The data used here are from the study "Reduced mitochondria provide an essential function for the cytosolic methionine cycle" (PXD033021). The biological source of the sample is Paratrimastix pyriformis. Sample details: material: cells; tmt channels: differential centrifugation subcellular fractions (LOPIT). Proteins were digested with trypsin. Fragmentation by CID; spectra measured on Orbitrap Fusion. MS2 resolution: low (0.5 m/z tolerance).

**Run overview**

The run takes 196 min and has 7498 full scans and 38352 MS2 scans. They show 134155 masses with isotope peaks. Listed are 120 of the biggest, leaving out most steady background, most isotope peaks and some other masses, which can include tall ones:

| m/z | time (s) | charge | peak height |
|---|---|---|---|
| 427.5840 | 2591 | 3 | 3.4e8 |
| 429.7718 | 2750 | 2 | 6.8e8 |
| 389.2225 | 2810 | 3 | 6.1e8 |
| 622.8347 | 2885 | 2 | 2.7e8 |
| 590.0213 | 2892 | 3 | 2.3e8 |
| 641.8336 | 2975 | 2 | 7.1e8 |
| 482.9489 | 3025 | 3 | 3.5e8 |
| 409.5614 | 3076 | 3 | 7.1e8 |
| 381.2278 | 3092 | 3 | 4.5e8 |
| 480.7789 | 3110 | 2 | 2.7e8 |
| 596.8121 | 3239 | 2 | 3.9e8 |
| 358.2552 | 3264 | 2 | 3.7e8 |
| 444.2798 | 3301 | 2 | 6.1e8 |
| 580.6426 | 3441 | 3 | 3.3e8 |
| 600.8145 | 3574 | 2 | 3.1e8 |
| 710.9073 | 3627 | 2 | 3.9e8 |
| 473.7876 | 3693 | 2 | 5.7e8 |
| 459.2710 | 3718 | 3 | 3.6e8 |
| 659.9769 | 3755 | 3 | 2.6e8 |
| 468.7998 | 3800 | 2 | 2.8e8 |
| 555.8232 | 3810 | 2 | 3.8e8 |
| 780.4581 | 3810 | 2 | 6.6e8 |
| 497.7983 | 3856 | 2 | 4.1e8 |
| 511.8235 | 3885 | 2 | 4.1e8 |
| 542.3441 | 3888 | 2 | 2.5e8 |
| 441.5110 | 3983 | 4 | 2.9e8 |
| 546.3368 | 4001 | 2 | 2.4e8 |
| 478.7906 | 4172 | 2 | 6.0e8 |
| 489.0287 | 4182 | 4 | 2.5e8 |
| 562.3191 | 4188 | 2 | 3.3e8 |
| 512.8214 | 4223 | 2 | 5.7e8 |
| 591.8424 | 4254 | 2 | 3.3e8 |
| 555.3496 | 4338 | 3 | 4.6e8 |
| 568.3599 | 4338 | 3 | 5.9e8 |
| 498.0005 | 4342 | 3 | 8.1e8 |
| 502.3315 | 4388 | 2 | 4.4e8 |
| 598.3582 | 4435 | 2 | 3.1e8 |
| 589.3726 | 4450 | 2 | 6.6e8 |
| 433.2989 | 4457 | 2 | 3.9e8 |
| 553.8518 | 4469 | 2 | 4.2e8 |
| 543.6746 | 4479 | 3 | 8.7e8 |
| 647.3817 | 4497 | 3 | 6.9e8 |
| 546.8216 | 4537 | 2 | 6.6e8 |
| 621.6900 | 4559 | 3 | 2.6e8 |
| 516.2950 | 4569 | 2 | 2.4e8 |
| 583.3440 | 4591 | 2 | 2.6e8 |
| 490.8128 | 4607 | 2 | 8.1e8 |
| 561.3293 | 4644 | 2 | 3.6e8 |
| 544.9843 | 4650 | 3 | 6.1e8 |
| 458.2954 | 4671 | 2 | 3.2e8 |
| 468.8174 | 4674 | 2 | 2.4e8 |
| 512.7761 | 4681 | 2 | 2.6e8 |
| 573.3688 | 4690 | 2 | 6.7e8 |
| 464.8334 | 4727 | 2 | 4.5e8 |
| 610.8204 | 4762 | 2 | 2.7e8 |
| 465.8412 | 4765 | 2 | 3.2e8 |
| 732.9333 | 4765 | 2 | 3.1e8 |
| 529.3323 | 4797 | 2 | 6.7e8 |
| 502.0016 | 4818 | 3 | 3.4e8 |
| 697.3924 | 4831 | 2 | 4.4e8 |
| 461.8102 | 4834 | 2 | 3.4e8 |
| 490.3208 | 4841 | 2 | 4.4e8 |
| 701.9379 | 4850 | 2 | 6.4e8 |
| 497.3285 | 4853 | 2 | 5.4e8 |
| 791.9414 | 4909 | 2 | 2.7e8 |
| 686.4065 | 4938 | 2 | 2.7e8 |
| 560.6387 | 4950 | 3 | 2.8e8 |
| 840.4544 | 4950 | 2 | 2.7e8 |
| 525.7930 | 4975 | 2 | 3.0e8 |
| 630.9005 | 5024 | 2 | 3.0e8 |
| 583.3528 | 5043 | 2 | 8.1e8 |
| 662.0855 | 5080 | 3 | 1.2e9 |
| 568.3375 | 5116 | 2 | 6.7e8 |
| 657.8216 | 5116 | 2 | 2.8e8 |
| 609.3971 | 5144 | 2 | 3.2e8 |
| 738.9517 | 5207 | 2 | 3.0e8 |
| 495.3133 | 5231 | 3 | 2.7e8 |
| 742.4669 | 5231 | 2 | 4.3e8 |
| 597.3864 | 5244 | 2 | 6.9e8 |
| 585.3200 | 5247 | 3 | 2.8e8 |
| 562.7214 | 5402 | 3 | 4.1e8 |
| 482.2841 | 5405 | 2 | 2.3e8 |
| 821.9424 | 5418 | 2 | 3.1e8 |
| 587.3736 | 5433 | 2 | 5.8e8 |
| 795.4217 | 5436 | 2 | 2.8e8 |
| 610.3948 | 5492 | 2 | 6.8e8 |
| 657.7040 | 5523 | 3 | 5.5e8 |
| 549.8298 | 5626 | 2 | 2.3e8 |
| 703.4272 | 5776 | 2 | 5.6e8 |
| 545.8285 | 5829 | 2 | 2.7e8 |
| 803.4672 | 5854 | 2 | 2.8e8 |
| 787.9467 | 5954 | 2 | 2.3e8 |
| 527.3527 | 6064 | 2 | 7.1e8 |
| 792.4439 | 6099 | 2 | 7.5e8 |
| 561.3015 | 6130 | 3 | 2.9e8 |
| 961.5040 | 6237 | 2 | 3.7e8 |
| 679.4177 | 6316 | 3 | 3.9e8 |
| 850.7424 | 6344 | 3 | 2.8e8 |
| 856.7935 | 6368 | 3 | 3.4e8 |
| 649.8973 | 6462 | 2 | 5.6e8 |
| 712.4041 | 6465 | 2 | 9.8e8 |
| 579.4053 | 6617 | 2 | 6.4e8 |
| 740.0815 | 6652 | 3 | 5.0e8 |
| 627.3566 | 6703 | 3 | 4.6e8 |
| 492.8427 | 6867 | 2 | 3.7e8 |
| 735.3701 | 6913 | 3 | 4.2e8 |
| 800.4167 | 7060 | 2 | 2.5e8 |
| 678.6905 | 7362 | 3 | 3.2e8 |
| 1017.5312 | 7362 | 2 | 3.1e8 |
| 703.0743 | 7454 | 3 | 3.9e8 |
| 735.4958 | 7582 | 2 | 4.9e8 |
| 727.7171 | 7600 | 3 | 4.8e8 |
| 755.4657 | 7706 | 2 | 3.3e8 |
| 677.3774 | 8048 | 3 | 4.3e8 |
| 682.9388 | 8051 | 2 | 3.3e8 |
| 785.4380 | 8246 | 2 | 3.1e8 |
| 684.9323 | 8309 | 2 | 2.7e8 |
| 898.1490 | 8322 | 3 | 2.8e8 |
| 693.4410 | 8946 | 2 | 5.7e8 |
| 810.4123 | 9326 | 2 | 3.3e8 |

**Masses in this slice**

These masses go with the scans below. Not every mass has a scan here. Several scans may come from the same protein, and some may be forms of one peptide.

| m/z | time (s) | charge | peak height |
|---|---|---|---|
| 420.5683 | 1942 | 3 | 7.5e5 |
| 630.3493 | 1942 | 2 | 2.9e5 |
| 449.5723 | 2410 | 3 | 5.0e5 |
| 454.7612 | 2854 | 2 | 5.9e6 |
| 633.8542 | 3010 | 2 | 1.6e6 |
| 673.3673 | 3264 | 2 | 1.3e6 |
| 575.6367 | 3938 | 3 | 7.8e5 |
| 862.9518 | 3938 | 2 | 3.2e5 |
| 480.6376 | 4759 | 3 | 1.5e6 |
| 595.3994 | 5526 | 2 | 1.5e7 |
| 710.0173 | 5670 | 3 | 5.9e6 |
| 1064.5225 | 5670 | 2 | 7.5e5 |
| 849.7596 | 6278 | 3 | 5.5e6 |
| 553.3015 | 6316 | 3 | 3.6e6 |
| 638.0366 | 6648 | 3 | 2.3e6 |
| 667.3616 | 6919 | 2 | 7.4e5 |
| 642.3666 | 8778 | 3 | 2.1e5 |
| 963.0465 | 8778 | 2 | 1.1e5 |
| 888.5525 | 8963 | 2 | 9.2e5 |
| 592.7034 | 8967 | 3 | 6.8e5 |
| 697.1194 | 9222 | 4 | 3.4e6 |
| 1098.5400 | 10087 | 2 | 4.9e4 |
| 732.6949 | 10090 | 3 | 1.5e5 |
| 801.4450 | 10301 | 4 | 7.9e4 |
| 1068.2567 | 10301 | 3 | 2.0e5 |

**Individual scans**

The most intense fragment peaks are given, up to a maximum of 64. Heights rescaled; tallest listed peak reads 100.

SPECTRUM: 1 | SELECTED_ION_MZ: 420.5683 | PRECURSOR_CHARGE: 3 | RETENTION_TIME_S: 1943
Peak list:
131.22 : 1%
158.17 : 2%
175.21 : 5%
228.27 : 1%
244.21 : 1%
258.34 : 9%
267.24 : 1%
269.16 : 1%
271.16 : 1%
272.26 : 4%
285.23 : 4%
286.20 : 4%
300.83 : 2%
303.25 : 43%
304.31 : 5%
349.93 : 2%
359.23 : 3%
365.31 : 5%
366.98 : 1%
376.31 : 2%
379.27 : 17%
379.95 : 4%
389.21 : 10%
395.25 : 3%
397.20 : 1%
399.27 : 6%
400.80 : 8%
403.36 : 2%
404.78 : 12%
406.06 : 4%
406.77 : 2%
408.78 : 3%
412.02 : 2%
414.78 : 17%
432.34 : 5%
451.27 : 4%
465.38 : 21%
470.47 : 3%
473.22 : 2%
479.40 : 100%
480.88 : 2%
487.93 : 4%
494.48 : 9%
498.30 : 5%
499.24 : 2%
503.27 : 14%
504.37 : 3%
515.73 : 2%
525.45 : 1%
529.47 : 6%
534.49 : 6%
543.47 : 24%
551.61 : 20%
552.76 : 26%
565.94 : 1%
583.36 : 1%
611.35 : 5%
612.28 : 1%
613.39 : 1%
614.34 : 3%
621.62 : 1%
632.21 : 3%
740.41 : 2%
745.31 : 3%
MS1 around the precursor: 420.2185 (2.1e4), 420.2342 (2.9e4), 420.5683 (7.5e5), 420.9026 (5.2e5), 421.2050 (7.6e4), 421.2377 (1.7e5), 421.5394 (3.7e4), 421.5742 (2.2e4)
Fragment annotation:
y1	175.21
y2	303.25
y3	432.34
y4	503.27
y6	745.31
y7^2+	451.27
b1	359.23
b2^2+	258.34
b4^2+	379.27
b6^2+	479.40
b7^2+	543.47
y2-18	285.23
y2-17	286.20
y4 isotope	504.37
Best candidate: (+229.16)-ERLEAEQR - 99%

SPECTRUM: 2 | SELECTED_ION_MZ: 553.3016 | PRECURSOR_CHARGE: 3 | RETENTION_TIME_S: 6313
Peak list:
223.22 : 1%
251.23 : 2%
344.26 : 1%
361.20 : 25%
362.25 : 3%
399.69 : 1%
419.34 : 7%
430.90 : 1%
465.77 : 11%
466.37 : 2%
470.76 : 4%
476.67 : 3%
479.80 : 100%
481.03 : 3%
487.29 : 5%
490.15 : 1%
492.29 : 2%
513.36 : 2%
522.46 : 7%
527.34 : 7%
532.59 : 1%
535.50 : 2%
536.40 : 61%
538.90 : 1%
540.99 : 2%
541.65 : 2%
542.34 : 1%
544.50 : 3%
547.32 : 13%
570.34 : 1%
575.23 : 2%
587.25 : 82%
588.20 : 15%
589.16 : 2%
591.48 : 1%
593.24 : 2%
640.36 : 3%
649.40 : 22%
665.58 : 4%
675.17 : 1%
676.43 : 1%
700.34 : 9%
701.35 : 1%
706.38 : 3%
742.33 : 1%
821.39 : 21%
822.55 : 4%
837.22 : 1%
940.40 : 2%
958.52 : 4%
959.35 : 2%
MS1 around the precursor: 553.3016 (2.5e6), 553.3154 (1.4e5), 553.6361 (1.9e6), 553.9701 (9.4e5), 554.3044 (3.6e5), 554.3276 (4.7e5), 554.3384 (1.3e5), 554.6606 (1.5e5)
Fragment annotation:
y2	361.20
y4	587.25
y5	700.34
y6^2+	419.34
y7^2+	476.67
b2	492.29
b4	706.38
b5	821.39
b6	958.52
b6^2+	479.80
b7^2+	536.40
b9^2+	649.40
b6-18^2+	470.76
b7-18^2+	527.34
b9-18^2+	640.36
precursor-18^3+	547.32
y2 isotope	362.25
y4 isotope	588.20
y5 isotope	701.35
b5 isotope	822.55
b6 isotope	959.35
Best candidate: (+229.16)-YVTLDHIPEWR - 99%

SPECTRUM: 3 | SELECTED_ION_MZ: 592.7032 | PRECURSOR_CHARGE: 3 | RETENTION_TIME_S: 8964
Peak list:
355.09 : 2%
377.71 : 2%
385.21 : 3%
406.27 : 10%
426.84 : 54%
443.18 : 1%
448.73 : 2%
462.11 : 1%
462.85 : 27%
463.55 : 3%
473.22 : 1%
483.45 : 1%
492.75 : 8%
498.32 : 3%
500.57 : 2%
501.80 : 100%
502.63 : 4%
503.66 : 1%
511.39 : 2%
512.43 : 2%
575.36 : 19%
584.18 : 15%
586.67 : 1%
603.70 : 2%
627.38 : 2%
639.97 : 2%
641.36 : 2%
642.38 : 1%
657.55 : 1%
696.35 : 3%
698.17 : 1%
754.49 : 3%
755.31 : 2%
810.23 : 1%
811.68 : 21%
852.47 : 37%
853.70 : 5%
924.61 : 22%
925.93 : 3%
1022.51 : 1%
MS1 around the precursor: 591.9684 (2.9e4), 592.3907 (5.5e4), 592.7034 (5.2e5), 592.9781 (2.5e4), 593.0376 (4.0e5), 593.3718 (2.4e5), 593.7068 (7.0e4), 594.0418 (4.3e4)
Fragment annotation:
y3	385.21
y4	498.32
y5	627.38
y8	852.47
y8^2+	426.84
b4	641.36
b5	754.49
b6	811.68
b6^2+	406.27
b7	924.61
b7^2+	462.85
b10^2+	575.36
b12^2+	696.35
b4 isotope	642.38
Best candidate: (+229.16)-LLNAIGIPGAELPIR - 99%

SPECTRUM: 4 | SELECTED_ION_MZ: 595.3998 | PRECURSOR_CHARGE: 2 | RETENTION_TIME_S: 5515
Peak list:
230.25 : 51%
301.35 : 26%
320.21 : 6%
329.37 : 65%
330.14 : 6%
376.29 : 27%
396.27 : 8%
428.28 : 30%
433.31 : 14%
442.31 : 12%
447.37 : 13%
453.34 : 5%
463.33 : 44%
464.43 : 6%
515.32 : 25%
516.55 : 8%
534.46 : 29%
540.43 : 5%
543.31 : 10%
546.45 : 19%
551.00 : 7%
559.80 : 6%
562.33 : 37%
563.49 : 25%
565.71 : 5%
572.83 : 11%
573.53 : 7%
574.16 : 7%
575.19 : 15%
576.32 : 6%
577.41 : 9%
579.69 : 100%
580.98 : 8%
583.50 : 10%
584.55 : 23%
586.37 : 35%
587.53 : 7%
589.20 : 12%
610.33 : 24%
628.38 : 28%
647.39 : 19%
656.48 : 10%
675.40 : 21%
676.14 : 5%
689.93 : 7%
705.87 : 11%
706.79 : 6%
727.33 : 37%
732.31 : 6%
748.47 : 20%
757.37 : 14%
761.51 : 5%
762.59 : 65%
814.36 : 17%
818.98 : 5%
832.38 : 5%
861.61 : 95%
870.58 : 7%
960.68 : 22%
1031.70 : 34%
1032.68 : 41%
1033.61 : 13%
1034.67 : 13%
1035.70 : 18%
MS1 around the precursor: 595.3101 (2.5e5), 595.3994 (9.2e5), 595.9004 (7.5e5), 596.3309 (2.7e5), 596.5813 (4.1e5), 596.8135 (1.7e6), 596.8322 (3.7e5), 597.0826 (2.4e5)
Fragment annotation:
y1	376.29
y2	463.33
y3	562.33
y4	675.40
y5	762.59
y6	861.61
b1	329.37
b2	428.28
b3	515.32
b4	628.38
b5	727.33
b6	814.36
b4-18	610.33
a1	301.35
precursor-18^2+	586.37
y2 isotope	464.43
Best candidate: (+229.16)-VVSLVSK(+229.16) - 99%

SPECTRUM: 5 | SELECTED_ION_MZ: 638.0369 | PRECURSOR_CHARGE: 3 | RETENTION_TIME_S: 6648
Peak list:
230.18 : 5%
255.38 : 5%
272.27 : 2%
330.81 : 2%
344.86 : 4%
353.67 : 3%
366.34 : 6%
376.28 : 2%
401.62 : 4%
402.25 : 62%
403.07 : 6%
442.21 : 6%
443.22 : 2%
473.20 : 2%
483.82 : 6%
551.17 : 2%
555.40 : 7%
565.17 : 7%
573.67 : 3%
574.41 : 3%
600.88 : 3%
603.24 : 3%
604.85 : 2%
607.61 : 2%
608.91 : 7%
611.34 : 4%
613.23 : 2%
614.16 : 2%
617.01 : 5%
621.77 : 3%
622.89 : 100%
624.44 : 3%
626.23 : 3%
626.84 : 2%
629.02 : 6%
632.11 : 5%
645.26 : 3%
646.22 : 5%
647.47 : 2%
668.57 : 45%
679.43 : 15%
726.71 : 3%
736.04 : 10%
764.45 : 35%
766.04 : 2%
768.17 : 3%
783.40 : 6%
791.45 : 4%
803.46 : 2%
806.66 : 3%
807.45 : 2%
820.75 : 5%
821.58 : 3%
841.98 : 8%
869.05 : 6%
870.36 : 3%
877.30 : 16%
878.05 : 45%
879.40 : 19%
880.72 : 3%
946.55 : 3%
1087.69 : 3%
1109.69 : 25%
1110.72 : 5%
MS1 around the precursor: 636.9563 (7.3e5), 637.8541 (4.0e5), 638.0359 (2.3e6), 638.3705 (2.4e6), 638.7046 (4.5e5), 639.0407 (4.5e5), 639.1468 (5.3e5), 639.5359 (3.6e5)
Fragment annotation:
y2	272.27
y4	442.21
y6	668.57
y7	783.40
y8	946.55
y9	1109.69
y11^2+	791.45
b3	803.46
b3^2+	402.25
b6^2+	622.89
b7^2+	679.43
b8^2+	736.04
b9^2+	764.45
y4 isotope	443.22
y9 isotope	1110.72
Best candidate: (+229.16)-TK(+229.16)DYYDILGIPR - 99%

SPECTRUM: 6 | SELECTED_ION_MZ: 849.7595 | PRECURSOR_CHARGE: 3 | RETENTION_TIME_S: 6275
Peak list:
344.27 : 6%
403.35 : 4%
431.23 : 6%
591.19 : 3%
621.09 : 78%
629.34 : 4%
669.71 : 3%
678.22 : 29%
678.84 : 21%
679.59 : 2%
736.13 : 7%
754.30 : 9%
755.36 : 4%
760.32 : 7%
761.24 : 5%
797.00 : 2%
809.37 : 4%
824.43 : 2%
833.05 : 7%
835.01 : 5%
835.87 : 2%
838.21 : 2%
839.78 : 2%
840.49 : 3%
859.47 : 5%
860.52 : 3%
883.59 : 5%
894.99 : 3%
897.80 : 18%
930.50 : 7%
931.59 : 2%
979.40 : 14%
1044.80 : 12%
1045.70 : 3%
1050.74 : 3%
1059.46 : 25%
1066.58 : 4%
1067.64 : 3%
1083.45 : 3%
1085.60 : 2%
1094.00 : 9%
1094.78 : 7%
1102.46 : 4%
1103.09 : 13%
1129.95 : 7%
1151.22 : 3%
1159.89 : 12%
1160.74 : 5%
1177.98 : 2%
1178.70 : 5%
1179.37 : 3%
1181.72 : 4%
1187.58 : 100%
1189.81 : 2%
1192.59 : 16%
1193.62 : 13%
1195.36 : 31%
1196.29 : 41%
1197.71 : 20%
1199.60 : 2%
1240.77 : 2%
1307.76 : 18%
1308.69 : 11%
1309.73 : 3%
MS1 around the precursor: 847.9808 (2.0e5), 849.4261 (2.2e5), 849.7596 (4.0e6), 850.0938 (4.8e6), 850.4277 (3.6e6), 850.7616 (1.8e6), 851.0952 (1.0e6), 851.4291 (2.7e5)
Fragment annotation:
y6	754.30
y7	883.59
y8	1240.77
y8^2+	621.09
y9^2+	678.22
y11^2+	809.37
y17^2+	1102.46
b1	344.27
b2	431.23
b4	629.34
b5	760.32
b6	859.47
b7	930.50
b9	1192.59
b10	1307.76
b11^2+	833.05
b12^2+	897.80
b13^2+	979.40
b14^2+	1044.80
a2	403.35
b8-18 or y16^2+	1059.46
y6 isotope	755.36
b6 isotope	860.52
b7 isotope	931.59
b9 isotope	1193.62
b10 isotope	1308.69
Best candidate: (+229.16)-NSPTMVAFDDK(+229.16)EYMVADR - 99%

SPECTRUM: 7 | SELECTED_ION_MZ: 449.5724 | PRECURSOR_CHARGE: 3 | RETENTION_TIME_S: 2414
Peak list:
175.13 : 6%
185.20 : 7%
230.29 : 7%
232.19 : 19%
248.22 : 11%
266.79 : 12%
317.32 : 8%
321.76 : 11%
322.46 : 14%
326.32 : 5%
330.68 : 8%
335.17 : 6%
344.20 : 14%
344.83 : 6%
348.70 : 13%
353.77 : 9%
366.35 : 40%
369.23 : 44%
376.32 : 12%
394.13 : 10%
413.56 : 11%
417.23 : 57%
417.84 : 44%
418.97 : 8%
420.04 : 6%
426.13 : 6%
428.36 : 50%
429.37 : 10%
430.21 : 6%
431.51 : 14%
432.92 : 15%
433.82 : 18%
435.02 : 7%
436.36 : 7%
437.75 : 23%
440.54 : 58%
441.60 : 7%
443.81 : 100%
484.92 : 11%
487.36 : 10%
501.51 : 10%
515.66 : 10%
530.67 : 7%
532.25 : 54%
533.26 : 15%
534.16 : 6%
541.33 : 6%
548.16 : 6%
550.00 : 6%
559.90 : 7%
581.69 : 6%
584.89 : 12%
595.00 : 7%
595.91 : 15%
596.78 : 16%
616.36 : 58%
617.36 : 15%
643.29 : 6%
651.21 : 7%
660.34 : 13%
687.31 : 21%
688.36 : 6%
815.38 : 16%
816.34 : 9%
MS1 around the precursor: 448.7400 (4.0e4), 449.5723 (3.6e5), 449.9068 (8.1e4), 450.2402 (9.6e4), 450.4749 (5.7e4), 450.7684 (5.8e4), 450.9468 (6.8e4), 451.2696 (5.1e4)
Fragment annotation:
y1	175.13
y2	232.19
y3	369.23
y3^2+	185.20
y4	532.25
y4^2+	266.79
y5	660.34
y5^2+	330.68
y6^2+	366.35
b3	487.36
b4	616.36
b5	687.31
b5^2+	344.20
b6	815.38
y5-17	643.29
precursor-18^3+	443.81
y4 isotope	533.26
b4 isotope	617.36
b5 isotope	688.36
b6 isotope	816.34
Best candidate: (+229.16)-LSGEAQYHGR - 99%

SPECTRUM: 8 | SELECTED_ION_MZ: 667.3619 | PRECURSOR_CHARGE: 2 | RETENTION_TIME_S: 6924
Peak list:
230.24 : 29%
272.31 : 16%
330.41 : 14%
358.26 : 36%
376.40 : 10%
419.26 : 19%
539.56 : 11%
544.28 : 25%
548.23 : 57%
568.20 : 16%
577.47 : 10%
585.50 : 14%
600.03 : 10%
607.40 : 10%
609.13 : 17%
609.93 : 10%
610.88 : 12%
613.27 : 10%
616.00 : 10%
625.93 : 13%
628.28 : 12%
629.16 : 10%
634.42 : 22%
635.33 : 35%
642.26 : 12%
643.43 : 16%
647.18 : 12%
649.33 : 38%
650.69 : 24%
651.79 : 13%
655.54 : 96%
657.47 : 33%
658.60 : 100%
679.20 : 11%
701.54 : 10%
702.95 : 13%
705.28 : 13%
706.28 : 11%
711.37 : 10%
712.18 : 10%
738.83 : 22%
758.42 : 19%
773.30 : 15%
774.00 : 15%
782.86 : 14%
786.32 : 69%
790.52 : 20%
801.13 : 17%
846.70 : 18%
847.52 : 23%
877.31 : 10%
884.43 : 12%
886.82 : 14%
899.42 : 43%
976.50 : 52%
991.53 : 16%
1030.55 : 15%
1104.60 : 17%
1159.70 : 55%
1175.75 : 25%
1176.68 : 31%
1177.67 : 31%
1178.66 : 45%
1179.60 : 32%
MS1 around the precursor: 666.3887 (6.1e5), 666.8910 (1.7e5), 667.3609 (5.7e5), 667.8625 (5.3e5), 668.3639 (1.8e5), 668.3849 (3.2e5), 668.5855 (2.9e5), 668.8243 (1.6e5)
Fragment annotation:
y4	548.23
y6	790.52
y7	976.50
b1	358.26
b2	544.28
b3	657.47
b4	786.32
b5	899.42
b6	1030.55
b7	1159.70
a1 or y5-18^2+	330.41
precursor-18^2+	658.60
Best candidate: (+229.16)-QWIELMER - 90%

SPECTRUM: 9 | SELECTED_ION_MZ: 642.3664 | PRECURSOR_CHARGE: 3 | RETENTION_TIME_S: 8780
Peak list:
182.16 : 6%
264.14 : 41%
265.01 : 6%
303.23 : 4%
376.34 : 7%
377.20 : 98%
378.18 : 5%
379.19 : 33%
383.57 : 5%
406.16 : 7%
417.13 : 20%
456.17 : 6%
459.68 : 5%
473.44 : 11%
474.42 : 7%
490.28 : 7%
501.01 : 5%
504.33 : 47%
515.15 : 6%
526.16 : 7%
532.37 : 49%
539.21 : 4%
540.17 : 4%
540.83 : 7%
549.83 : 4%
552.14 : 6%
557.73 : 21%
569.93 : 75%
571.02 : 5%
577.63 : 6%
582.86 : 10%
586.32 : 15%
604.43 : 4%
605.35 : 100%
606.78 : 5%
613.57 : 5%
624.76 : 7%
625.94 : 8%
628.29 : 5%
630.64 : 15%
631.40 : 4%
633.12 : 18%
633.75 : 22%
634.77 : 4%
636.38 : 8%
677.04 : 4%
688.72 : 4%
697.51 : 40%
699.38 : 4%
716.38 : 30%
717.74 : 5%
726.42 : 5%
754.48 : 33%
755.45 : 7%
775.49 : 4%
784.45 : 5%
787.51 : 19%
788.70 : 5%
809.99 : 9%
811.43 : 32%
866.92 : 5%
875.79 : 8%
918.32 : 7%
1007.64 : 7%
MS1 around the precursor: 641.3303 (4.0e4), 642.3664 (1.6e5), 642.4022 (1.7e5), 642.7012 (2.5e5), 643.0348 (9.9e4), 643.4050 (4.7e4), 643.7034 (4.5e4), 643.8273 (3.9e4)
Fragment annotation:
y2	303.23
y3	417.13
y4	532.37
y6	716.38
y7	787.51
y8	918.32
y8^2+	459.68
y10^2+	557.73
y11^2+	586.32
b6	754.48
b7	811.43
b9	1007.64
b9^2+	504.33
b10^2+	569.93
b11^2+	605.35
b13^2+	697.51
b16^2+	875.79
y5-17	628.29
y12-18^2+	633.75
precursor-18^3+	636.38
b6 isotope	755.45
y7 isotope	788.70
Best candidate: (+229.16)-ALVGAIGPVMAALDNQR - 99%

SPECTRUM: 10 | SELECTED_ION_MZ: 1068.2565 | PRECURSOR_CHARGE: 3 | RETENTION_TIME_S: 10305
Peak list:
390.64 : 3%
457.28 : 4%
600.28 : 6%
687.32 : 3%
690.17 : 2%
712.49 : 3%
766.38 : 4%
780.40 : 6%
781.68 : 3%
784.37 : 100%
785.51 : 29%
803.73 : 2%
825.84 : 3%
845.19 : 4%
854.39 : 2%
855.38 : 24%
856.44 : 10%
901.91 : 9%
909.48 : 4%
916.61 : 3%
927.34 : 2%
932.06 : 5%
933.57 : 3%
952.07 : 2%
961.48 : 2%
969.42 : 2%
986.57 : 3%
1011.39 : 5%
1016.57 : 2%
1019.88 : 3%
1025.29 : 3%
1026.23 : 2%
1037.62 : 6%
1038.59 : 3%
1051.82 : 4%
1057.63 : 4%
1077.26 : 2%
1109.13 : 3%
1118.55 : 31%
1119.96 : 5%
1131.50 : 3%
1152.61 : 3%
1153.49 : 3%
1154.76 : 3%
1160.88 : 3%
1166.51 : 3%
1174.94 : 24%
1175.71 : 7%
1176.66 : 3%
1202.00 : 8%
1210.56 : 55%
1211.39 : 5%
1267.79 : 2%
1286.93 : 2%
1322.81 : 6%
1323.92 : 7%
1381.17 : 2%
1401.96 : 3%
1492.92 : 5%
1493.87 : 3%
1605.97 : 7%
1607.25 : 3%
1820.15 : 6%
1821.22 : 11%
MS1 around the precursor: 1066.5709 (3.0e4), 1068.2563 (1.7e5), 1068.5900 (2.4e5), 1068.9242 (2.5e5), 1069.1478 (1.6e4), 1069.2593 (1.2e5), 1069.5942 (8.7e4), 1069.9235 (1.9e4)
Fragment annotation:
y6	687.32
y7	784.37
y8	855.38
b2	457.28
b5	780.40
b6	909.48
b7	1037.62
b8	1152.61
b10	1322.81
b12	1492.92
b13	1605.97
b15	1820.15
b19^2+	1118.55
b20^2+	1174.94
b21^2+	1210.56
b25^2+	1401.96
y7-18	766.38
b15-18^2+	901.91
b16-18^2+	952.07
b19-18^2+	1109.13
y7 isotope	785.51
y8 isotope	856.44
b7 isotope	1038.59
b12 isotope	1493.87
Best candidate: (+229.16)-LNPLLEQDGLGILTLTEQGLAPGQTEPR - 99%

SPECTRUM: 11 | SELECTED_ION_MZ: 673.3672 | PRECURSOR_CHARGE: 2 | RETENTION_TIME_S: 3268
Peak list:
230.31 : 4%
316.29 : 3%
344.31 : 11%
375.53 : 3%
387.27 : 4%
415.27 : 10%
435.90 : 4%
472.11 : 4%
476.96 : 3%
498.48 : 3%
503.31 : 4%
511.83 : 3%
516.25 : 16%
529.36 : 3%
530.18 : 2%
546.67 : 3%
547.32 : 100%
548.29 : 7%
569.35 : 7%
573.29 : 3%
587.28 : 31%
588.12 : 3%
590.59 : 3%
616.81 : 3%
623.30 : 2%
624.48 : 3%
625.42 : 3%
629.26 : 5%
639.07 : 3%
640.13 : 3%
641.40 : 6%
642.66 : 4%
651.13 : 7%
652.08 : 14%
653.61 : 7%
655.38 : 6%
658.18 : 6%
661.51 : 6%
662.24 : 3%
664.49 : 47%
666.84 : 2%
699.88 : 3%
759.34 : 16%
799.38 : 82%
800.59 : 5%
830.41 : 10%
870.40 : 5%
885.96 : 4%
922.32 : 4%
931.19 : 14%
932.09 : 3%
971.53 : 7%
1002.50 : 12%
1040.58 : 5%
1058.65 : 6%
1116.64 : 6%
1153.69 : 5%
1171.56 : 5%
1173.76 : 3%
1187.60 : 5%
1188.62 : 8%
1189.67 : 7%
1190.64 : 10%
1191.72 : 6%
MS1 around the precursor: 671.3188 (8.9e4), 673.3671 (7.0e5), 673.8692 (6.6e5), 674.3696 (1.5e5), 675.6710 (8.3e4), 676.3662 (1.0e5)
Fragment annotation:
y5	547.32
y6	662.24
y7	759.34
y8	830.41
y10	1002.50
b1	344.31
b2	415.27
b3	516.25
b4	587.28
b6	799.38
b7	870.40
b8	971.53
b9	1058.65
b10	1171.56
y5-18	529.36
b4-18	569.35
b9-18	1040.58
a1	316.29
a2	387.27
precursor-18^2+	664.49
y5 isotope	548.29
b4 isotope	588.12
Best candidate: (+229.16)-NATAPDATSIR - 99%

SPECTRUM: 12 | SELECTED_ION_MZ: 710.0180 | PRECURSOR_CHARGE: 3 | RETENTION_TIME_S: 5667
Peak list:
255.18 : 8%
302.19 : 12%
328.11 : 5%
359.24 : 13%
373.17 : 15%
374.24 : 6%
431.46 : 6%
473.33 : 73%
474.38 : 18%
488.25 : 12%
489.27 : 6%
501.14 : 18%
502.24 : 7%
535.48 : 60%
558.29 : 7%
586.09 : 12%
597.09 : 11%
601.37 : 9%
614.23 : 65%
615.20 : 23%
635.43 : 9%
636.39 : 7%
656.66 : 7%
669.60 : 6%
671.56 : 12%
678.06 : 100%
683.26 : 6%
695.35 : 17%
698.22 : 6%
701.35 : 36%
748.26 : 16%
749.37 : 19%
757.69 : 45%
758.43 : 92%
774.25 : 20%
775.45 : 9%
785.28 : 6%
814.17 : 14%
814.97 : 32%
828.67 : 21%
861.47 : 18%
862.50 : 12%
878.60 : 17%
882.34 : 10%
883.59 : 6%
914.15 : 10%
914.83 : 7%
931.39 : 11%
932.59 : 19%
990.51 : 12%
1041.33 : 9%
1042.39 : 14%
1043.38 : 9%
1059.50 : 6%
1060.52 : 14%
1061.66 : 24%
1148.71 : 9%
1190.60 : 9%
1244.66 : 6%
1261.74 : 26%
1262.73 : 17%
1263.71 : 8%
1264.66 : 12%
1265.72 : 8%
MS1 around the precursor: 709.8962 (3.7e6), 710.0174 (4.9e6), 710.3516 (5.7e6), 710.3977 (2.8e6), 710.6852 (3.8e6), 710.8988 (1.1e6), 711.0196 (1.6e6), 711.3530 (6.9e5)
Fragment annotation:
y2	473.33
y3	601.37
y7^2+	535.48
y8^2+	586.09
y10^2+	678.06
y11^2+	757.69
y13^2+	878.60
y14^2+	914.15
b2	302.19
b3	373.17
b4	501.14
b5	614.23
b6	774.25
b9	1059.50
y1-17	359.24
b9-17	1042.39
y2 isotope	474.38
b4 isotope	502.24
b5 isotope	615.20
b9-17 isotope	1043.38
Best candidate: (+42.01)-MQAQIC(+57.02)PSTPDQQQPK(+229.16) - 99%

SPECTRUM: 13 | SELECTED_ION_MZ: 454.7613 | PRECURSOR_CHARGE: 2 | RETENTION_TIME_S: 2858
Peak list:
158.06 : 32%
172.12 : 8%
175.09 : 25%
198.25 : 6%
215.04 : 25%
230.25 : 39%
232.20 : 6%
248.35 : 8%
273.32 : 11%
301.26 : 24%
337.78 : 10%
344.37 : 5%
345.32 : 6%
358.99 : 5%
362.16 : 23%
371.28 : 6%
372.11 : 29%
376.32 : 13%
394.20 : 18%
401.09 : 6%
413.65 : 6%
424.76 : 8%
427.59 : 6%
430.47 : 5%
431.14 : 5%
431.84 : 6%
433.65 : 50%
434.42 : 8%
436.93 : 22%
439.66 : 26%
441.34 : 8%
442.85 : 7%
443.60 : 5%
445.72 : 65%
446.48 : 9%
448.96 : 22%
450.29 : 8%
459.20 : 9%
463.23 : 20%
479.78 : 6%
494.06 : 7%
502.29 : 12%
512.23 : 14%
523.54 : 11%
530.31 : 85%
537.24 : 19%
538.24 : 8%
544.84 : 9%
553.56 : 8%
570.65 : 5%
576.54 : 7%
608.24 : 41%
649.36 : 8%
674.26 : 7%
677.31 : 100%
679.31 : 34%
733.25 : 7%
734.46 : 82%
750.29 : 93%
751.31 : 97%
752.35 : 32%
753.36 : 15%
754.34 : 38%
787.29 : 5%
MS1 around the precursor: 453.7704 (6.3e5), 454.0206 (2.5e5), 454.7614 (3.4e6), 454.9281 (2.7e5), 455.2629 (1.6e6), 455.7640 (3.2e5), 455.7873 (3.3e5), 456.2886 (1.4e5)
Fragment annotation:
y1	175.09
y2	232.20
y4	450.29
y5	537.24
y6	608.24
b1	301.26
b2	372.11
b3	459.20
b4	530.31
b5	677.31
b6	734.46
y1-17	158.06
y2-17	215.04
y3-17	362.16
b3-18	441.34
b4-18	512.23
a1	273.32
a4	502.29
a5	649.36
precursor-18^2+	445.72
y5 isotope	538.24
Best candidate: (+229.16)-AASAFGR - 99%

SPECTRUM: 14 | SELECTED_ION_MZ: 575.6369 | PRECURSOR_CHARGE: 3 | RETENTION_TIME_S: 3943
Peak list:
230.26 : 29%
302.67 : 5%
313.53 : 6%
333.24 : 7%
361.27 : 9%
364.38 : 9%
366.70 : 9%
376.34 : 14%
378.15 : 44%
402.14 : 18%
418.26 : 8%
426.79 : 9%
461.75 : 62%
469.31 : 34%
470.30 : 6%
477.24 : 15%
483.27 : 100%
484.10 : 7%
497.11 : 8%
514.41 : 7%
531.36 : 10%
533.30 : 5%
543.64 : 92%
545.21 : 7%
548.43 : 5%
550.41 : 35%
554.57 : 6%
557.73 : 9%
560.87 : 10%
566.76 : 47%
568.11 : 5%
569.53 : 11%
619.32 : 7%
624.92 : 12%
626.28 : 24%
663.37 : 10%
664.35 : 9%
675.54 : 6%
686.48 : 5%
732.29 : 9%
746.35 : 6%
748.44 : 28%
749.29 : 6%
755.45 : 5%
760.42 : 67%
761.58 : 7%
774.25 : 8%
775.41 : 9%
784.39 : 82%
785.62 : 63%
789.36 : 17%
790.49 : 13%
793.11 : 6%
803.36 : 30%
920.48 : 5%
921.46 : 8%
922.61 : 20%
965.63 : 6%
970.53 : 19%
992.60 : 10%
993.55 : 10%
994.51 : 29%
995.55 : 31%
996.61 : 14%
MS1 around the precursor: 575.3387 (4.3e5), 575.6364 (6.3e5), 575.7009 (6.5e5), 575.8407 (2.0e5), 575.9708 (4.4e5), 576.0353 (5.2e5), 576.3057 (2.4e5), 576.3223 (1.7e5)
Fragment annotation:
y6	626.28
y6^2+	313.53
y9	922.61
y9^2+	461.75
y10	993.55
y10^2+	497.11
b1	361.27
b3	533.30
b5	732.29
b6	803.36
b9^2+	550.41
a1	333.24
Best candidate: (+229.16)-MTAAQAPQAPAGPER - 90%

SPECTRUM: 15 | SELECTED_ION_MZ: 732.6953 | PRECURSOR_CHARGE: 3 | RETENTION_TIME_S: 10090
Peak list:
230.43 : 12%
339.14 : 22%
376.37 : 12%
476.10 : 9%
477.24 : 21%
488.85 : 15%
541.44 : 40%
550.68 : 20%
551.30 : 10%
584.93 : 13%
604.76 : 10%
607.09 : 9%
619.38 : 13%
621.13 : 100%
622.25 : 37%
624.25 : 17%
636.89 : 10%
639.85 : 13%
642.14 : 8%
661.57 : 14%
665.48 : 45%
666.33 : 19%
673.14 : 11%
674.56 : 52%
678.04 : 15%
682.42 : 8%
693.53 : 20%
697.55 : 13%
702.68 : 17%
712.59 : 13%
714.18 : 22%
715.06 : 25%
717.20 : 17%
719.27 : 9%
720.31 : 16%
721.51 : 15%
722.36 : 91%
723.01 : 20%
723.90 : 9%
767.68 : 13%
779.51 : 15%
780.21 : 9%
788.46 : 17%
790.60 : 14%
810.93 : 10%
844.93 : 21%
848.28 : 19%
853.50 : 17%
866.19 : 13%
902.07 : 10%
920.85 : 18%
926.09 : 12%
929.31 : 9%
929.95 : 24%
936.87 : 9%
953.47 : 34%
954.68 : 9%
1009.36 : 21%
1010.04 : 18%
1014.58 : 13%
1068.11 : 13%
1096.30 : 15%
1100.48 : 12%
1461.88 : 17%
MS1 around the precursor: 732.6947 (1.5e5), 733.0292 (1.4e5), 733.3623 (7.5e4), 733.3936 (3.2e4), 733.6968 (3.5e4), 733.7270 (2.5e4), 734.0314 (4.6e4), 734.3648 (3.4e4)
Fragment annotation:
y2	339.14
y5	621.13
y7	848.28
y9	1096.30
b3	541.44
b7	953.47
b8	1100.48
b8^2+	550.68
b9^2+	624.25
b10^2+	674.56
b11	1461.88
b12^2+	788.46
b15^2+	929.95
y6-18	717.20
b11-18^2+	722.36
b12-18^2+	779.51
y5 isotope	622.25
Best candidate: (+229.16)-VLVPEGEFFTLNPGQC(+57.02)C(+57.02) - 99%

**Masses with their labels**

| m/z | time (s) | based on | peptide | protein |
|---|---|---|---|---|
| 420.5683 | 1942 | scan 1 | (+229.16)-ERLEAEQR | Hypoxia up-regulated protein 1 (A0ABQ8UYX5) |
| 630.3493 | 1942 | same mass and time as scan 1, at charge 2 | (+229.16)-ERLEAEQR | Hypoxia up-regulated protein 1 (A0ABQ8UYX5) |
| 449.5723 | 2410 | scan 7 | (+229.16)-LSGEAQYHGR | dCTP deaminase (A0ABQ8UFS3) |
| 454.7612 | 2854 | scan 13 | (+229.16)-AASAFGR | Hypoxia up-regulated protein 1 (A0ABQ8UYX5) |
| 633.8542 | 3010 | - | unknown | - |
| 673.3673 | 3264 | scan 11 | (+229.16)-NATAPDATSIR | O-acetyl-ADP-ribose deacetylase MACROD2 (A0ABQ8UTI7) |
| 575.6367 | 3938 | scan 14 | (+229.16)-MTAAQAPQAPAGPER | AAA ATPase midasin (A0ABQ8UKG5) |
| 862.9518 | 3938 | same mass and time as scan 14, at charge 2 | (+229.16)-MTAAQAPQAPAGPER | AAA ATPase midasin (A0ABQ8UKG5) |
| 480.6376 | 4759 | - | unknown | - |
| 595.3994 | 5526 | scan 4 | (+229.16)-VVSLVSK(+229.16) | Hypoxia up-regulated protein 1 (A0ABQ8UYX5) |
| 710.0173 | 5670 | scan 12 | (+42.01)-MQAQIC(+57.02)PSTPDQQQPK(+229.16) | dCTP deaminase (A0ABQ8UFS3) |
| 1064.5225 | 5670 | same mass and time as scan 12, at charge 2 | (+42.01)-MQAQIC(+57.02)PSTPDQQQPK(+229.16) | dCTP deaminase (A0ABQ8UFS3) |
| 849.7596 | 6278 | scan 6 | (+229.16)-NSPTMVAFDDK(+229.16)EYMVADR | Hypoxia up-regulated protein 1 (A0ABQ8UYX5) |
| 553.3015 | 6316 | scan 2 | (+229.16)-YVTLDHIPEWR | O-acetyl-ADP-ribose deacetylase MACROD2 (A0ABQ8UTI7) |
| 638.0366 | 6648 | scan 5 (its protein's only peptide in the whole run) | (+229.16)-TK(+229.16)DYYDILGIPR | DnaJ subfamily B member 14 (A0ABQ8UPD2) (rests on one peptide) |
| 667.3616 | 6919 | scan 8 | (+229.16)-QWIELMER | AAA ATPase midasin (A0ABQ8UKG5) |
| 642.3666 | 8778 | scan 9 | (+229.16)-ALVGAIGPVMAALDNQR | AAA ATPase midasin (A0ABQ8UKG5) |
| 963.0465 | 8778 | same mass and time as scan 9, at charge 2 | (+229.16)-ALVGAIGPVMAALDNQR | AAA ATPase midasin (A0ABQ8UKG5) |
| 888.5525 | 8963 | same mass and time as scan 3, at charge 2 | (+229.16)-LLNAIGIPGAELPIR | AAA ATPase midasin (A0ABQ8UKG5) |
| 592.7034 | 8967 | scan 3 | (+229.16)-LLNAIGIPGAELPIR | AAA ATPase midasin (A0ABQ8UKG5) |
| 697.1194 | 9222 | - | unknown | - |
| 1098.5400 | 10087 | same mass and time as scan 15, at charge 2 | (+229.16)-VLVPEGEFFTLNPGQC(+57.02)C(+57.02) | dCTP deaminase (A0ABQ8UFS3) |
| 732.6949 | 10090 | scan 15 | (+229.16)-VLVPEGEFFTLNPGQC(+57.02)C(+57.02) | dCTP deaminase (A0ABQ8UFS3) |
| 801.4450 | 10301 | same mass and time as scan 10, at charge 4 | (+229.16)-LNPLLEQDGLGILTLTEQGLAPGQTEPR | AAA ATPase midasin (A0ABQ8UKG5) |
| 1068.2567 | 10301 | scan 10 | (+229.16)-LNPLLEQDGLGILTLTEQGLAPGQTEPR | AAA ATPase midasin (A0ABQ8UKG5) |

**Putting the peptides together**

- Scans 1, 4, 6 and 13: 4 peptides of Hypoxia up-regulated protein 1 (PAPYR_1674, A0ABQ8UYX5). These scans cover residues 52-76, 971-977 and 1010-1017 of its 1278 residues.
- Scans 2 and 11: 2 peptides of O-acetyl-ADP-ribose deacetylase MACROD2 (PAPYR_2483, A0ABQ8UTI7). These scans cover residues 86-96 and 476-486 of its 723 residues.
- Scans 3, 8, 9, 10 and 14: 5 peptides of AAA ATPase midasin (PAPYR_4090, A0ABQ8UKG5). These scans cover residues 2589-2616, 2824-2838, 2939-2953, 5772-5788 and 7236-7243 of its 7249 residues.
- Scans 7, 12 and 15: 3 peptides of dCTP deaminase (PAPYR_8186, A0ABQ8UFS3). These scans cover residues 1-16, 104-120 and 194-203 of its 209 residues.